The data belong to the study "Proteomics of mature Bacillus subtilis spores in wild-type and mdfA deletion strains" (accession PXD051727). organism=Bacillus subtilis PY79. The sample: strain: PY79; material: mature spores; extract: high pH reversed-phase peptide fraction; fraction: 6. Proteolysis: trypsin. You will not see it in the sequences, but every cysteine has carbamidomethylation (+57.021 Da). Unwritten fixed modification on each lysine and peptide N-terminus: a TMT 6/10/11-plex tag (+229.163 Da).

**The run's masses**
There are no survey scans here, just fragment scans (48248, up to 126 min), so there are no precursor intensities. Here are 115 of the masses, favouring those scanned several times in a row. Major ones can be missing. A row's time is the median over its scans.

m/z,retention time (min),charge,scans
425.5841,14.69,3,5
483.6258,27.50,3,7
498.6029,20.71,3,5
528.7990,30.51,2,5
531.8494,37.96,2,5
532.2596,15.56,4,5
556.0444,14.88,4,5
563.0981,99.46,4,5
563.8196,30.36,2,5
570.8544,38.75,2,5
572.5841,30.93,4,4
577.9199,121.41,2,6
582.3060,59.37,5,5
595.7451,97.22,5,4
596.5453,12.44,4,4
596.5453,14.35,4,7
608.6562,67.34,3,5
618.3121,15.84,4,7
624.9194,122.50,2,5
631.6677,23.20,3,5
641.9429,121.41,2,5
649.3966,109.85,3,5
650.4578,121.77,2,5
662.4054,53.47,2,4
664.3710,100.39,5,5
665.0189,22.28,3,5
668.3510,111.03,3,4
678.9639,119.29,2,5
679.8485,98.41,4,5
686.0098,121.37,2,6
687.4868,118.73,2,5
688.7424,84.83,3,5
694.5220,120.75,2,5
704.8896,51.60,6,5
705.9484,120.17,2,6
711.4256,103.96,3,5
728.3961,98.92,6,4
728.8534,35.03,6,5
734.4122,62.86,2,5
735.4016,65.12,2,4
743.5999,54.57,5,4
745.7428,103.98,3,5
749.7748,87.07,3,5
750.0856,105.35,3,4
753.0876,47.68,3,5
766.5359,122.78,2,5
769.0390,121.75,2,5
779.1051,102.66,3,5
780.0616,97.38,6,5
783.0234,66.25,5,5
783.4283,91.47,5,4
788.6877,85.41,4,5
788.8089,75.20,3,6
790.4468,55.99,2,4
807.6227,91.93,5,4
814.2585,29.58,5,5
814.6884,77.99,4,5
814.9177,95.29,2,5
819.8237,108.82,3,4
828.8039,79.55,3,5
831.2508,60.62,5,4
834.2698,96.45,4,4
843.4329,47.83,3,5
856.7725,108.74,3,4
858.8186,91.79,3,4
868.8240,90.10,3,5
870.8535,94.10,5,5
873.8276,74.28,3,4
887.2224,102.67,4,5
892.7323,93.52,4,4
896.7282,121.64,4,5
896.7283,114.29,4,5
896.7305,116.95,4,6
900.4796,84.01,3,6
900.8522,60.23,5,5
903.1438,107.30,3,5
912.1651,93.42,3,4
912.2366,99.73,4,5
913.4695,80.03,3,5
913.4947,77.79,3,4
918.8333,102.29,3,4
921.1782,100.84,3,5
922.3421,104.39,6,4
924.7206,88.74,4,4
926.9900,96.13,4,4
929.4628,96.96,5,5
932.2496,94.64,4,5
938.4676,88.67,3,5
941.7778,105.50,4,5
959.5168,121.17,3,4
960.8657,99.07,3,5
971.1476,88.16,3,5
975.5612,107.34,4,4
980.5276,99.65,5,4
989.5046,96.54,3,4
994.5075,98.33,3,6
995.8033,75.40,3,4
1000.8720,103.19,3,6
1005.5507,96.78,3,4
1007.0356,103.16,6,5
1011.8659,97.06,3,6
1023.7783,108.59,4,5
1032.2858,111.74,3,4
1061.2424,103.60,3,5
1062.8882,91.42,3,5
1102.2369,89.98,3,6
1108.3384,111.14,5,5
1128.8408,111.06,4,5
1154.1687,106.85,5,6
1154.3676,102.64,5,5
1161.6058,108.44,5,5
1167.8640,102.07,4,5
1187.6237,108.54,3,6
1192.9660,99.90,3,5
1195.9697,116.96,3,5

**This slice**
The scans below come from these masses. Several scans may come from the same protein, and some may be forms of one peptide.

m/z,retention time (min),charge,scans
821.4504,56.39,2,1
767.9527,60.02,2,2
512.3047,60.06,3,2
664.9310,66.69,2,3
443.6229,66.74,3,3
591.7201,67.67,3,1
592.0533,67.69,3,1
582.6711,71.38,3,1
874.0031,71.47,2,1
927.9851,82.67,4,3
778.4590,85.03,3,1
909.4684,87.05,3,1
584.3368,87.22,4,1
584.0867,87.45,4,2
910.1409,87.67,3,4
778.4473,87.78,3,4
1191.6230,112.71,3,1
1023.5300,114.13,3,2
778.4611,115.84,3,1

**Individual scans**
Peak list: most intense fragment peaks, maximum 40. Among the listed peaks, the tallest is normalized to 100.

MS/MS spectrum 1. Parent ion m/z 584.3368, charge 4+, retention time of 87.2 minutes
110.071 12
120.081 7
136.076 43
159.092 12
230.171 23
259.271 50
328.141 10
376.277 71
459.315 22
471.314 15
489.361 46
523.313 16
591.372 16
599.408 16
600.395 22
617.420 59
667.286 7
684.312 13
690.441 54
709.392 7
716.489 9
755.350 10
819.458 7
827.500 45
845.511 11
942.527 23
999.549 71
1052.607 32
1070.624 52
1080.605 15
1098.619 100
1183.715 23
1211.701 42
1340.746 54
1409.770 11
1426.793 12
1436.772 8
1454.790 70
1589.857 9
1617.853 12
Annotated peaks: b8 1098.619, b7 999.549, y1 376.277, b11 1454.790, y3 617.420, b10 1340.746, b4 690.441, a8 1070.624, y2 489.361, b5 827.500, imm. Y 136.076, b9 1211.701, a9 1183.715, whole tag 230.171, b6 942.527, y3-NH3 600.395, b3 591.372, y3-H2O 599.408, b8-H2O 1080.605, imm. H 110.071, a11 1426.793, b12 1617.853, y4 716.489, a12 1589.857, b11-H2O 1436.772, imm. F 120.081
Sequence: FTLVHN[+0.9840]GVIENYVQLK via the M+1 peak
Est. probability: 90%
Source protein: Glutamine--fructose-6-phosphate aminotransferase [isomerizing] (glmS, P0CI73)

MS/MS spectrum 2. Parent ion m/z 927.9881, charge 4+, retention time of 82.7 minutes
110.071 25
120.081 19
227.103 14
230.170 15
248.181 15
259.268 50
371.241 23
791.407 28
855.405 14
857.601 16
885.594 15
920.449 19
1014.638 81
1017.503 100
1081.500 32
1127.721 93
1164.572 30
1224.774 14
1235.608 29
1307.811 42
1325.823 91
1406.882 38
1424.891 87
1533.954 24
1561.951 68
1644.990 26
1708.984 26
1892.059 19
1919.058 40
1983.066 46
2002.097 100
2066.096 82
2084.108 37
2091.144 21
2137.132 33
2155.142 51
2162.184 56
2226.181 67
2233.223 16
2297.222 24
Annotated peaks: y9-CH4SO 1017.503, b6 1127.721, b8 1325.823, b9 1424.891, b14-H2O 2066.096, b5 1014.638, b10 1561.951, b16 2226.181, b16-CH4SO 2162.184, b15 2155.142, b13 1983.066, b8-H2O 1307.811, b13-CH4SO 1919.058, b9-H2O 1406.882, b14 2084.108, b15-H2O 2137.132, y9 1081.500, y10-CH4SO 1164.572, y11-CH4SO 1235.608, y7-CH4SO 791.407, b11 1708.984, b11-CH4SO 1644.990, imm. H 110.071, b17 2297.222, a10 1533.954, y3-CH4SO 371.241, b15-CH4SO 2091.144, y8-CH4SO 920.449, imm. F 120.081, a4 857.601, b17-CH4SO 2233.223, b4 885.594, whole tag 230.170, y7 855.405, b7 1224.774, internal PE 227.103
Sequence: KQGIELPTVHM[+15.9949]CNTAAAIAFPEFSADM[+15.9949]IR
Est. probability: 90%
Source protein: Alanine racemase 2 (alr2, P94494)

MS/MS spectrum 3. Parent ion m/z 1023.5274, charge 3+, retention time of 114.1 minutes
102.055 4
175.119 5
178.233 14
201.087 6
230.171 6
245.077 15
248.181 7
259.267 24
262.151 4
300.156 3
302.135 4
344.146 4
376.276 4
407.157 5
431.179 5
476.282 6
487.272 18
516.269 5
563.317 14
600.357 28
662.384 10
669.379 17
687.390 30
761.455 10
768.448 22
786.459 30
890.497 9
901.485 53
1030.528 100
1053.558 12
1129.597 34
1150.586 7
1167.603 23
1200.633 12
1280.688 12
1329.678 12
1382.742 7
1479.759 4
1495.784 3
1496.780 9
Annotated peaks: b8 1030.528, b7 901.485, b9 1129.597, b5 687.390, b6 786.459, b4 600.357, y10 1167.603, b6-H2O 768.448, b3 487.272, b5-H2O 669.379, internal DE 245.077, y5 563.317, b11 1329.678, y11 1280.688, y9 1053.558, b10 1200.633, y6 662.384, y7 761.455, y8 890.497, y10-NH3 1150.586, y4 476.282, whole tag 230.171, internal AE 201.087, internal SVDE 431.179, internal NYE 407.157, y1 175.119, internal VDE 344.146, internal SVD 302.135, y2 262.151, imm. E 102.055, y13 1495.784, internal EVA 300.156
Sequence: GAEISVDEVAEMLNTINYEVVSTLSR
Est. probability: 99%
Source protein: Alanine racemase 2 (alr2, P94494)

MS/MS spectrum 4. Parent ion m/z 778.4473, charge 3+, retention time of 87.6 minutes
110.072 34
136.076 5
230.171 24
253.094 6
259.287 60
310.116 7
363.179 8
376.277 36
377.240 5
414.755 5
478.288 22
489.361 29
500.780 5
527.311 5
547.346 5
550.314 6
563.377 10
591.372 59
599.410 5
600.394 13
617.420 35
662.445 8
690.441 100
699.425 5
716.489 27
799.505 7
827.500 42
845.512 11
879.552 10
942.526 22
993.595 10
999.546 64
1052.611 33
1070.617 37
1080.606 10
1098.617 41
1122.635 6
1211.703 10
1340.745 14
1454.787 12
Annotated peaks: b4 690.441, b7 999.546, b3 591.372, b5 827.500, b8 1098.617, a8 1070.617, y1 376.277, y3 617.420, imm. H 110.072, y2 489.361, y4 716.489, whole tag 230.171, b6 942.526, b2 478.288, b10 1340.745, y3-NH3 600.394, b11 1454.787, y5 879.552, b9 1211.703, b8-H2O 1080.606, a3 563.377, y6 993.595, a4 662.445, internal HN[+0.9840]G 310.116, a5 799.505, y7 1122.635, internal HN[+0.9840] 253.094, b1 377.240, imm. Y 136.076, y3-H2O 599.410
Sequence: FTLVHN[+0.9840]GVIENYVQLK
Est. probability: 99%
Source protein: Glutamine--fructose-6-phosphate aminotransferase [isomerizing] (glmS, P0CI73)

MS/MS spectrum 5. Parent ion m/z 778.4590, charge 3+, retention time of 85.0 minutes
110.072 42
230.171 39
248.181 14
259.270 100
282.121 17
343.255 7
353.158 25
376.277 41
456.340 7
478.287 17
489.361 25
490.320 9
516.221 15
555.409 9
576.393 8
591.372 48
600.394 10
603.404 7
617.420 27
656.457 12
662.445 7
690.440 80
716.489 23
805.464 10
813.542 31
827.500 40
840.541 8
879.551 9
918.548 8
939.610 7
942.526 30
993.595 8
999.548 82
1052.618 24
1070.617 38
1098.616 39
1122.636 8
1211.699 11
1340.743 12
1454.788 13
Same precursor as scan 4, but 3 min earlier. Recurring here: that scan's b11, y1, y2, y3, y4, y5, y6 and y7.
Annotated peaks: b7 999.548, b4 690.440, b3 591.372, imm. H 110.072, y1 376.277, b5 827.500, b8 1098.616, whole tag 230.171, a8 1070.617, b6 942.526, y3 617.420, y2 489.361, y4 716.489, b2 478.287, b11 1454.788, b10 1340.743, b9 1211.699, y3-NH3 600.394, y5 879.551, y7 1122.636, y6 993.595, a4 662.445
Sequence: FTLVHN[+0.9840]GVIENYVQLK
Est. probability: 90%
Source protein: Glutamine--fructose-6-phosphate aminotransferase [isomerizing] (glmS, P0CI73)

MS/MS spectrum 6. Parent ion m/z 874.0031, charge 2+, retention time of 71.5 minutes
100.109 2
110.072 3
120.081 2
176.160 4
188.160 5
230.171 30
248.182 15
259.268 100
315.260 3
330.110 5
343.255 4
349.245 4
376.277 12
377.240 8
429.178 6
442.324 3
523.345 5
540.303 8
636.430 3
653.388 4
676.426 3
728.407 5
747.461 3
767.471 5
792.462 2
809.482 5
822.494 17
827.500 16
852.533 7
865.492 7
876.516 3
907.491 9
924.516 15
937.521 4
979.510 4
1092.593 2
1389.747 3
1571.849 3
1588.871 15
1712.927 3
Annotated peaks: whole tag 230.171, y5 822.494, b5 924.516, y1 376.277, b5-NH3 907.491, b1 377.240, b2 540.303, b4 809.482, y2 523.345, b3 653.388, a1 349.245, y6 937.521, y4-H2O 747.461, y3 636.430, imm. F 120.081, b4-NH3 792.462
Sequence: FYIRDGEIFK via the M+1 peak
Est. probability: 99%
Source protein: Alanine racemase 2 (alr2, P94494)

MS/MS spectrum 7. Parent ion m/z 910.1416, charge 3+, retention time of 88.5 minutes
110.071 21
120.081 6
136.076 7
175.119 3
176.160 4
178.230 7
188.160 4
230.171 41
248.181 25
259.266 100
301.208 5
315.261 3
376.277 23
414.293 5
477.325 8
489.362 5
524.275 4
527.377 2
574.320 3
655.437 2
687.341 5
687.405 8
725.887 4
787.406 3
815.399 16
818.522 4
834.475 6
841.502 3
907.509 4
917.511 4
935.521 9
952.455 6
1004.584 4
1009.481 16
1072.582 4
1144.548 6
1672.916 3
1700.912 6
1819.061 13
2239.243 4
Annotated peaks: whole tag 230.171, y1 376.277, imm. H 110.071, b16-H2O 2+ 1009.481, b6 935.521, y2 477.325, b4 687.405, b5 834.475, imm. F 120.081, y7 1004.584, b7 1072.582, b6-H2O 917.511, b3 574.320
Sequence: WTGIFTHFSTADEPDTTLTK via the M+2 peak
Est. probability: 90%
Source protein: Alanine racemase 2 (alr2, P94494)

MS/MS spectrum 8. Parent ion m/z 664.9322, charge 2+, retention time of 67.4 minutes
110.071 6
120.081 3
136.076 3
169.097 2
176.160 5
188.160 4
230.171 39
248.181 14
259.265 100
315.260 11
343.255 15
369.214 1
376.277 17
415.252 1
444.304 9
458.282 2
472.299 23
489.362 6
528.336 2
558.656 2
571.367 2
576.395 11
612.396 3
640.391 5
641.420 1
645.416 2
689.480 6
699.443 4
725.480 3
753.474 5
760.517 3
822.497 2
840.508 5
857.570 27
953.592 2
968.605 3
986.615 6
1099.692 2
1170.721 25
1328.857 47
Annotated peaks: parent 1328.857, whole tag 230.171, y6 857.570, b2 472.299, y1 376.277, b1 343.255, y3 576.395, a1 315.260, a2 444.304, y7 986.615, y2 489.362, y4 689.480, b6 840.508, b4 640.391, b5 753.474, y5 760.517, y7-H2O 968.605, a4 612.396, a5 725.480, b7 953.592, b6-H2O 822.497, internal PALS 369.214
Sequence: LEPALSLK
Est. probability: 99%
Source protein: Alanine racemase 2 (alr2, P94494)

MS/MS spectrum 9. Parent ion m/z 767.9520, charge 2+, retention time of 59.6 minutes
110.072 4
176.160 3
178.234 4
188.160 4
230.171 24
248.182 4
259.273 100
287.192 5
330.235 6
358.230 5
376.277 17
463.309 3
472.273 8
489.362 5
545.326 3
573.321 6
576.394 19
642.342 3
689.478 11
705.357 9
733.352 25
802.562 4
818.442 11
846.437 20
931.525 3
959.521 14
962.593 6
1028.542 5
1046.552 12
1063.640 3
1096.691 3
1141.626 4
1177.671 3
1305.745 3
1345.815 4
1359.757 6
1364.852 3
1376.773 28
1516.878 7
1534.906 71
Annotated peaks: parent 1534.906, b5 733.352, whole tag 230.171, b6 846.437, y3 576.394, y1 376.277, b7 959.521, b8 1046.552, y4 689.478, a6 818.442, a5 705.357, b3 472.273, y6 962.593, b4 573.321, a2 330.235, y2 489.362, b1 287.192, b2 358.230, b8-H2O 1028.542, y5 802.562, b9-H2O 1141.626, y7 1063.640, a7 931.525, a4 545.326
Sequence: GANTCIISLK
Est. probability: 99%
Source protein: Glutamine--fructose-6-phosphate aminotransferase [isomerizing] (glmS, P0CI73)

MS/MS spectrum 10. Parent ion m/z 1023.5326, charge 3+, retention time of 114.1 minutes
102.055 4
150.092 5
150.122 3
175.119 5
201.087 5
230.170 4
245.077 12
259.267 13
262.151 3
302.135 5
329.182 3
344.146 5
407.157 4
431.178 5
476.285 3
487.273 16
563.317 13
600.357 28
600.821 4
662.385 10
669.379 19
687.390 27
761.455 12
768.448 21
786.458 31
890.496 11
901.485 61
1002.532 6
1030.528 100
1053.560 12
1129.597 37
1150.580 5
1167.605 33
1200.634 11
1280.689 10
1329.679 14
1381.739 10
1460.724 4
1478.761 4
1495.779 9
The same precursor as scan 3 and at about the same time. The peaks in common include scan 3's y5, y6, y7, y8, y9, y10, y11 and y13.
Annotated peaks: b8 1030.528, b7 901.485, b9 1129.597, y10 1167.605, b6 786.458, b4 600.357, b5 687.390, b6-H2O 768.448, b5-H2O 669.379, b3 487.273, b11 1329.679, y5 563.317, internal DE 245.077, y9 1053.560, y7 761.455, b10 1200.634, y8 890.496, y12 1381.739, y11 1280.689, y6 662.385, y13 1495.779, a8 1002.532, y10-NH3 1150.580, internal AE 201.087, internal VDE 344.146, internal SVD 302.135, internal SVDE 431.178, y1 175.119, b12 1460.724, internal NYE 407.157, y13-NH3 1478.761, whole tag 230.170, imm. E 102.055, y2 262.151, y4 476.285, internal LNT 329.182
Sequence: GAEISVDEVAEMLNTINYEVVSTLSR
Est. probability: 90%
Source protein: Alanine racemase 2 (alr2, P94494)

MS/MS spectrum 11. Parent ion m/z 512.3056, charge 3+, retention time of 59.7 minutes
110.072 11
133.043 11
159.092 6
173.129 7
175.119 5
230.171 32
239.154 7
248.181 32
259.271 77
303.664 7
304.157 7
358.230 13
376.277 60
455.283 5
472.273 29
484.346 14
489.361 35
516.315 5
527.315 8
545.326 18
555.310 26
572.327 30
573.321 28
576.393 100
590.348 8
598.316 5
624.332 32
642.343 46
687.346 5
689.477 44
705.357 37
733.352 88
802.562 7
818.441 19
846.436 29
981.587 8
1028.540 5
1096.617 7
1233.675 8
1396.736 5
Same neutral mass as scan 9, at another charge and at about the same time. Shared peaks include that scan's b4, b5, b6, y1, y2, y3, y4 and y5.
Annotated peaks: y3 576.393, b5 733.352, y1 376.277, y4 689.477, a5 705.357, y2 489.361, whole tag 230.171, b3 472.273, b6 846.436, b4 573.321, b4-H2O 555.310, a6 818.441, a4 545.326, b2 358.230, imm. C(cam) 133.043, y5 802.562, b8-H2O 1028.540
Sequence: GANTCIISLK
Est. probability: 99%
Source protein: Glutamine--fructose-6-phosphate aminotransferase [isomerizing] (glmS, P0CI73)

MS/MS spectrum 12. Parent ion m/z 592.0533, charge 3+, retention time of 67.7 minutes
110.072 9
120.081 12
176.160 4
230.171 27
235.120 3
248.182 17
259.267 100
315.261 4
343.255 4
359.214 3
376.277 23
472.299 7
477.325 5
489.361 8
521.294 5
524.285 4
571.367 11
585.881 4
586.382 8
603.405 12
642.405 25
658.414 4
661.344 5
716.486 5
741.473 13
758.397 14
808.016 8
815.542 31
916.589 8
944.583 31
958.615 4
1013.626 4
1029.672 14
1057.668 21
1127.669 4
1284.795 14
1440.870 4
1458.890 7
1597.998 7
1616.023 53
Annotated peaks: b4 944.583, b3 815.542, whole tag 230.171, y1 376.277, b5 1057.668, b7 1284.795, a5 1029.672, y3 603.405, y3-NH3 586.382, y2 489.361, a4 916.589, y4 716.486, b6 2+ 585.881, y6 958.615, a1 315.261, b1 343.255
Sequence: LKDELINIK via the M+1 peak
Est. probability: 99%
Source protein: Sensor histidine kinase DesK (desK, O34757)

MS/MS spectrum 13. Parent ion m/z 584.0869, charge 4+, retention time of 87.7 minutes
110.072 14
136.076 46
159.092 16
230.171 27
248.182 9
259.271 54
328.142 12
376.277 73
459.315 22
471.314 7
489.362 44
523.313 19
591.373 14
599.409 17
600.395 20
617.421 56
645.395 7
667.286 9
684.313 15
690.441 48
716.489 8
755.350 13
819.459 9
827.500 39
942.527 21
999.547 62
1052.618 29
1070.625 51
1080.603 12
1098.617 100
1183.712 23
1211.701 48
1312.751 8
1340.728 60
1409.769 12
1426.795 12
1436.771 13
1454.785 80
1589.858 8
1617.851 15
Same neutral mass as scan 4, at another charge and at about the same time. The peaks in common include scan 4's b7, b8, b9, b11, y1, y2, y3 and y4.
Annotated peaks: b8 1098.617, b11 1454.785, y1 376.277, b7 999.547, y3 617.421, a8 1070.625, b4 690.441, b9 1211.701, imm. Y 136.076, y2 489.362, b5 827.500, whole tag 230.171, a9 1183.712, b6 942.527, y3-NH3 600.395, y3-H2O 599.409, b12 1617.851, b3 591.373, imm. H 110.072, b11-H2O 1436.771, a11 1426.795, b8-H2O 1080.603, a12 1589.858, y4 716.489
Sequence: FTLVHN[+0.9840]GVIENYVQLK
Est. probability: 99%
Source protein: Glutamine--fructose-6-phosphate aminotransferase [isomerizing] (glmS, P0CI73)

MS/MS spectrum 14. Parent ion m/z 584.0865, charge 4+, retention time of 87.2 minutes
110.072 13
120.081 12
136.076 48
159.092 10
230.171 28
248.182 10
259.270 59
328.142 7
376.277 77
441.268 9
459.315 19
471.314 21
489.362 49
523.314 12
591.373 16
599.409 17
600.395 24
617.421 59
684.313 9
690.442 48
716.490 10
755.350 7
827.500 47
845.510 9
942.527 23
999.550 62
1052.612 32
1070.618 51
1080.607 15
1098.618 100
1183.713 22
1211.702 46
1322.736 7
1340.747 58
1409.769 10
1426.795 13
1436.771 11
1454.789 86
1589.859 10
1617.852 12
The same precursor as scan 13. The peaks in common include that scan's b8, b9, b11, b12, y1, y2, y3 and y4.
Annotated peaks: b8 1098.618, b11 1454.789, y1 376.277, b7 999.550, y3 617.421, b10 1340.747, a8 1070.618, y2 489.362, b4 690.442, imm. Y 136.076, b5 827.500, b9 1211.702, whole tag 230.171, y3-NH3 600.395, b6 942.527, a9 1183.713, y3-H2O 599.409, b3 591.373, b8-H2O 1080.607, imm. H 110.072, a11 1426.795, imm. F 120.081, b12 1617.852, b11-H2O 1436.771, a12 1589.859, y4 716.490, b10-H2O 1322.736
Sequence: FTLVHN[+0.9840]GVIENYVQLK
Est. probability: 99%
Source protein: Glutamine--fructose-6-phosphate aminotransferase [isomerizing] (glmS, P0CI73)

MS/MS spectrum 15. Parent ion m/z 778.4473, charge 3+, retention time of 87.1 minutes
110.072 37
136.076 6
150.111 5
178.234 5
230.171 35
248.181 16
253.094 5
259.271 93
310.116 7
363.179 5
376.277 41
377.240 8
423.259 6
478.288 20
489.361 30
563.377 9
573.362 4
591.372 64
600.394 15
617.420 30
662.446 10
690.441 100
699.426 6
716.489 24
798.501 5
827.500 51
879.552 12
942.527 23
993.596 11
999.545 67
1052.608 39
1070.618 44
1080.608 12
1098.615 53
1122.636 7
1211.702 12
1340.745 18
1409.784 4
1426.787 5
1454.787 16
The same precursor as scan 4. Shared peaks include scan 4's b11, y1, y2, y3, y4, y5, y6 and y7.
Annotated peaks: b4 690.441, b7 999.545, b3 591.372, b8 1098.615, b5 827.500, a8 1070.618, y1 376.277, imm. H 110.072, whole tag 230.171, y2 489.361, y3 617.420, y4 716.489, b6 942.527, b2 478.288, b10 1340.745, b11 1454.787, y3-NH3 600.394, y5 879.552, b8-H2O 1080.608, b9 1211.702, y6 993.596, a4 662.446, a3 563.377, b1 377.240, y7 1122.636, internal HN[+0.9840]G 310.116, imm. Y 136.076, internal HN[+0.9840] 253.094, a11 1426.787, b3-H2O 573.362
Sequence: FTLVHN[+0.9840]GVIENYVQLK
Est. probability: 99%
Source protein: Glutamine--fructose-6-phosphate aminotransferase [isomerizing] (glmS, P0CI73)

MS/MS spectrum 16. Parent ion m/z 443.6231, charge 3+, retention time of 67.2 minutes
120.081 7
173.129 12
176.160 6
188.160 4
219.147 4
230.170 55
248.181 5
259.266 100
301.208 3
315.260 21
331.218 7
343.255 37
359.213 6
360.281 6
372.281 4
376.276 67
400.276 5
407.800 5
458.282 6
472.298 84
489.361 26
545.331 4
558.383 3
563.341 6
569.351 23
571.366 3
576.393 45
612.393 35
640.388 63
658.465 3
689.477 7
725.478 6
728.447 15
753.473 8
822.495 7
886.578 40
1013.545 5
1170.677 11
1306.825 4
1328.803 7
The same neutral mass as scan 8, in a different charge state and at about the same time. Shared peaks include that scan's b1, b2, b4, b5, y1, y2, y3 and y4.
Annotated peaks: b2 472.298, y1 376.276, b4 640.388, whole tag 230.170, y3 576.393, b1 343.255, a4 612.393, y2 489.361, b3 569.351, a1 315.260, b5 753.473, y4 689.477, b6-H2O 822.495, a5 725.478, y3-H2O 558.383
Sequence: LEPALSLK
Est. probability: 99%
Source protein: Alanine racemase 2 (alr2, P94494)

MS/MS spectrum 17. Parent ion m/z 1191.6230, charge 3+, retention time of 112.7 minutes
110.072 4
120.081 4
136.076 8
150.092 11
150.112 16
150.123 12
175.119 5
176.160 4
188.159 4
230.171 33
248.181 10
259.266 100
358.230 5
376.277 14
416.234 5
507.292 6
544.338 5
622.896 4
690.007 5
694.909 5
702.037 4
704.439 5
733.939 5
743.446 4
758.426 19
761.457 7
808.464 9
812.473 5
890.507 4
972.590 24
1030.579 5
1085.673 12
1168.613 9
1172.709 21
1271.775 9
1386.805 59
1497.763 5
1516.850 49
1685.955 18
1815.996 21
Annotated peaks: b9 1386.805, whole tag 230.171, b5 972.590, b7 1172.709, b10 2+ 758.426, b12 1685.955, b6 1085.673, b8 1271.775, imm. Y 136.076, y7 761.457, y1 175.119, b1 358.230, y7-H2O 743.446
Sequence: QKGAEISVDEVAEM[+15.9949]LN[+0.9840]TINYEVVSTLSR via the M+2 peak
Est. probability: 50%
Next best: QKGAEISVDEVAEM[+15.9949]LNTIN[+0.9840]YEVVSTLSR via the M+2 peak (25%); QKGAEISVDEVAEM[+15.9949]LNTINYEVVSTLSR via the M+3 peak (15%)
Source protein: Alanine racemase 2 (alr2, P94494)

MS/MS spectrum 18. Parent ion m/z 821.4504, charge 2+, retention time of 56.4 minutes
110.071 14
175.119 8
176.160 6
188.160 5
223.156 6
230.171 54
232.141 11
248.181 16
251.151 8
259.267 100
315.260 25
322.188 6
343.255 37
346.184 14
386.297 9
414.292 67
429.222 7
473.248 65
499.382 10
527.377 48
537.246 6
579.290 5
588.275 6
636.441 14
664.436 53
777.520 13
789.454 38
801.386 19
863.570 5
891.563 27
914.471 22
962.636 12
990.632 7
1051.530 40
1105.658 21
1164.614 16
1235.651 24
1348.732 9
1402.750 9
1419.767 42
Annotated peaks: b2 414.292, y5-CH4SO 473.248, whole tag 230.171, b4 664.436, b3 527.377, y10-CH4SO 1051.530, parent-CH4SO 2+ 789.454, b1 343.255, b6 891.563, a1 315.260, y12-CH4SO 1235.651, y9-CH4SO 914.471, b8 1105.658, y8-CH4SO 801.386, y11-CH4SO 1164.614, imm. H 110.071, a4 636.441, b5 777.520, a7 962.636, y2 232.141, a3 499.382, a2 386.297, y1 175.119, b7 990.632, y6-CH4SO 588.275, internal AIH 322.188, y5 537.246, a6 863.570
Sequence: LAIHINVDTGM[+15.9949]GR
Est. probability: 99%
Source protein: Alanine racemase 2 (alr2, P94494)

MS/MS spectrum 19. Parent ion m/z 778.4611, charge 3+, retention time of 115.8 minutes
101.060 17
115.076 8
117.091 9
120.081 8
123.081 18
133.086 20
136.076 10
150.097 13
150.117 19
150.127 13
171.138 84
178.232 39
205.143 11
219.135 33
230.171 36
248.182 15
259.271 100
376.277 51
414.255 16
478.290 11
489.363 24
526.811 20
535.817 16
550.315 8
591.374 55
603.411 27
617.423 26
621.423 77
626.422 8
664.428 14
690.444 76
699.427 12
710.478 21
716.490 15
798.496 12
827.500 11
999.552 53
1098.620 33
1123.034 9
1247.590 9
The same precursor as scan 5, but 31 min later. The peaks in common include scan 5's b4, b5, b7, b8, y1, y2, y3 and y4.
Annotated peaks: b4 690.444, b3 591.374, b7 999.552, y1 376.277, whole tag 230.171, b8 1098.620, y3 617.423, y2 489.363, b5 2+ 414.255, y4 716.490, b5 827.500, b2 478.290, imm. Y 136.076, imm. F 120.081
Sequence: FTLVHN[+0.9840]GVIENYVQLK
Est. probability: 90%
Source protein: Glutamine--fructose-6-phosphate aminotransferase [isomerizing] (glmS, P0CI73)

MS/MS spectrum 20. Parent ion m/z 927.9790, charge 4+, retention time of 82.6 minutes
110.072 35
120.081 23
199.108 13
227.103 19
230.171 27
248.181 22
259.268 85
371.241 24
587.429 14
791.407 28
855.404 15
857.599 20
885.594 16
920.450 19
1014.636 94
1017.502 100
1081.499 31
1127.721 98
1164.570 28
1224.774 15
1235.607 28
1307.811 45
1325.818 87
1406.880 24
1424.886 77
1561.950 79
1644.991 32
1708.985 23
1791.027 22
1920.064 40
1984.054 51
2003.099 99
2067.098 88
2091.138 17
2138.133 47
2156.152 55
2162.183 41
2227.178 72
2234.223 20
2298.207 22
The same precursor as scan 2 and at about the same time. The peaks in common include scan 2's b6, b7, b8, b9, b10, b11, y7 and y9.
Annotated peaks: y9-CH4SO 1017.502, b6 1127.721, b5 1014.636, b14-NH3 2067.098, b8 1325.818, b10 1561.950, b9 1424.886, b15-NH3 2138.133, b8-H2O 1307.811, b16-CH4SO 2162.183, imm. H 110.072, b11-CH4SO 1644.991, y9 1081.499, y7-CH4SO 791.407, y11-CH4SO 1235.607, y10-CH4SO 1164.570, whole tag 230.171, b9-H2O 1406.880, y3-CH4SO 371.241, b11 1708.985, imm. F 120.081, a4 857.599, y8-CH4SO 920.450, internal PE 227.103, b15-CH4SO 2091.138, b4 885.594, b7 1224.774, y7 855.404, b1 587.429, internal PT 199.108
Sequence: KQGIELPTVHM[+15.9949]CNTAAAIAFPEFSADM[+15.9949]IR
Est. probability: 90%
Source protein: Alanine racemase 2 (alr2, P94494)

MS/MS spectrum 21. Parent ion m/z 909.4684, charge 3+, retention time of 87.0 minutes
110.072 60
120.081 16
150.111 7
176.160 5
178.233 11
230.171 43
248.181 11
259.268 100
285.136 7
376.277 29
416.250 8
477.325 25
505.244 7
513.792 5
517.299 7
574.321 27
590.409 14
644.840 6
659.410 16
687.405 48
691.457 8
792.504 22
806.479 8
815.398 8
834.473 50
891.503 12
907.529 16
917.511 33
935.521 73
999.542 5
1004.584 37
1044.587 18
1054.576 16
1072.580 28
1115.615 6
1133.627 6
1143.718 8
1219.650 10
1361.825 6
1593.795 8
Annotated peaks: b6 935.521, imm. H 110.072, b5 834.473, b4 687.405, whole tag 230.171, y7 1004.584, b6-H2O 917.511, y1 376.277, b7 1072.580, b3 574.321, y2 477.325, y5 792.504, a7 1044.587, imm. F 120.081, y6 907.529, b7-H2O 1054.576, a4 659.410, y3 590.409, b8 1219.650, b12 1593.795, b1 416.250, a5 806.479, y4 691.457, internal HF 285.136, b2 517.299, y8 1133.627, y8-H2O 1115.615, b9-H2O 2+ 644.840
Sequence: WTGIFTHFSTADEPDTTLTK
Est. probability: 90%
Source protein: Alanine racemase 2 (alr2, P94494)

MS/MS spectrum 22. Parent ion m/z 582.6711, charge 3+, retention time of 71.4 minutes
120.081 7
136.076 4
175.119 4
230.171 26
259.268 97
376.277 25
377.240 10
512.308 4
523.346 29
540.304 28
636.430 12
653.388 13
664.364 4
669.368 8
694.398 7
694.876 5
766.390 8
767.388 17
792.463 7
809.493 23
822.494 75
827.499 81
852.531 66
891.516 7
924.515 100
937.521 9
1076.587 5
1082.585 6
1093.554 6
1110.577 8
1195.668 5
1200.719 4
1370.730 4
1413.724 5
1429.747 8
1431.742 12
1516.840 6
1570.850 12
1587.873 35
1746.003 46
Annotated peaks: b5 924.515, y5 822.494, parent 1746.003, y2 523.346, b2 540.304, whole tag 230.171, y1 376.277, b4 809.493, b3 653.388, y3 636.430, b1 377.240, y6 937.521, b7 1110.577, imm. F 120.081, b4-NH3 792.463, b7-NH3 1093.554, a7 1082.585, y7-NH3 1076.587, a2 512.308, b9 1370.730, imm. Y 136.076
Sequence: FYIRDGEIFK
Est. probability: 99%
Source protein: Alanine racemase 2 (alr2, P94494)

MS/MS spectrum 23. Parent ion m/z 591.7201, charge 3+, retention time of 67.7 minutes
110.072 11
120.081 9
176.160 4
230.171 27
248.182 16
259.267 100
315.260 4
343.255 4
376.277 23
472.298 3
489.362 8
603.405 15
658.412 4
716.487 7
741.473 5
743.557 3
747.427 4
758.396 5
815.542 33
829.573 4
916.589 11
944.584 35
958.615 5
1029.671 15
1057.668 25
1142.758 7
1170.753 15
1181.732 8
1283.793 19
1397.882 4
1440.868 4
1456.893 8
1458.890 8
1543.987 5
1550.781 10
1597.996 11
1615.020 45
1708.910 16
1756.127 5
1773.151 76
Annotated peaks: parent 1773.151, b4 944.584, b3 815.542, whole tag 230.171, b5 1057.668, y1 376.277, b6 1170.753, y3 603.405, a5 1029.671, a4 916.589, y2 489.362, y4 716.487, a6 1142.758, y6 958.615, a1 315.260, b8 1397.882, y5 829.573, b1 343.255
Sequence: LKDELINIK
Est. probability: 99%
Source protein: Sensor histidine kinase DesK (desK, O34757)

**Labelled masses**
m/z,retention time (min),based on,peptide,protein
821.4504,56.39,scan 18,LAIHINVDTGM[+15.9949]GR,alr2
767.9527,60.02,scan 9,GANTCIISLK,glmS
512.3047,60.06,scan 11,GANTCIISLK,glmS
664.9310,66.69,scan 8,LEPALSLK,alr2
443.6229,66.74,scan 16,LEPALSLK,alr2
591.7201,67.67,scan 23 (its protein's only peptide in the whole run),LKDELINIK,desK (rests on one peptide)
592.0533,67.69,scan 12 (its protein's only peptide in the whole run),LKDELINIK via the M+1 peak,desK (rests on one peptide)
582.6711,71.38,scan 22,FYIRDGEIFK,alr2
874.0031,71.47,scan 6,FYIRDGEIFK via the M+1 peak,alr2
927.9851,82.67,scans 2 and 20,KQGIELPTVHM[+15.9949]CNTAAAIAFPEFSADM[+15.9949]IR,alr2
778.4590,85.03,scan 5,FTLVHN[+0.9840]GVIENYVQLK,glmS
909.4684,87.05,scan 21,WTGIFTHFSTADEPDTTLTK,alr2
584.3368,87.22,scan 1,FTLVHN[+0.9840]GVIENYVQLK via the M+1 peak,glmS
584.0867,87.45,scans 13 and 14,FTLVHN[+0.9840]GVIENYVQLK,glmS
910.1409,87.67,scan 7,WTGIFTHFSTADEPDTTLTK via the M+2 peak,alr2
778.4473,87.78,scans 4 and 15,FTLVHN[+0.9840]GVIENYVQLK,glmS
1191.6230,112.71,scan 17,QKGAEISVDEVAEM[+15.9949]LN[+0.9840]TINYEVVSTLSR via the M+2 peak (uncertain),alr2
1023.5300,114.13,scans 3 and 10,GAEISVDEVAEMLNTINYEVVSTLSR,alr2
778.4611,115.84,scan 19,FTLVHN[+0.9840]GVIENYVQLK,glmS

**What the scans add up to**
- Scans 1, 4, 5, 9, 11, 13, 14, 15 and 19: 2 peptides of Glutamine--fructose-6-phosphate aminotransferase [isomerizing] (glmS, P0CI73). These scans cover residues 94-109 and 536-545 of its 600 residues.
- Scans 2, 3, 6, 7, 8, 10, 16, 17, 18, 20, 21 and 22: 7 peptides of Alanine racemase 2 (alr2, P94494). These scans cover residues 127-139, 163-182, 197-225, 247-254, 345-372 and 377-386 of its 394 residues.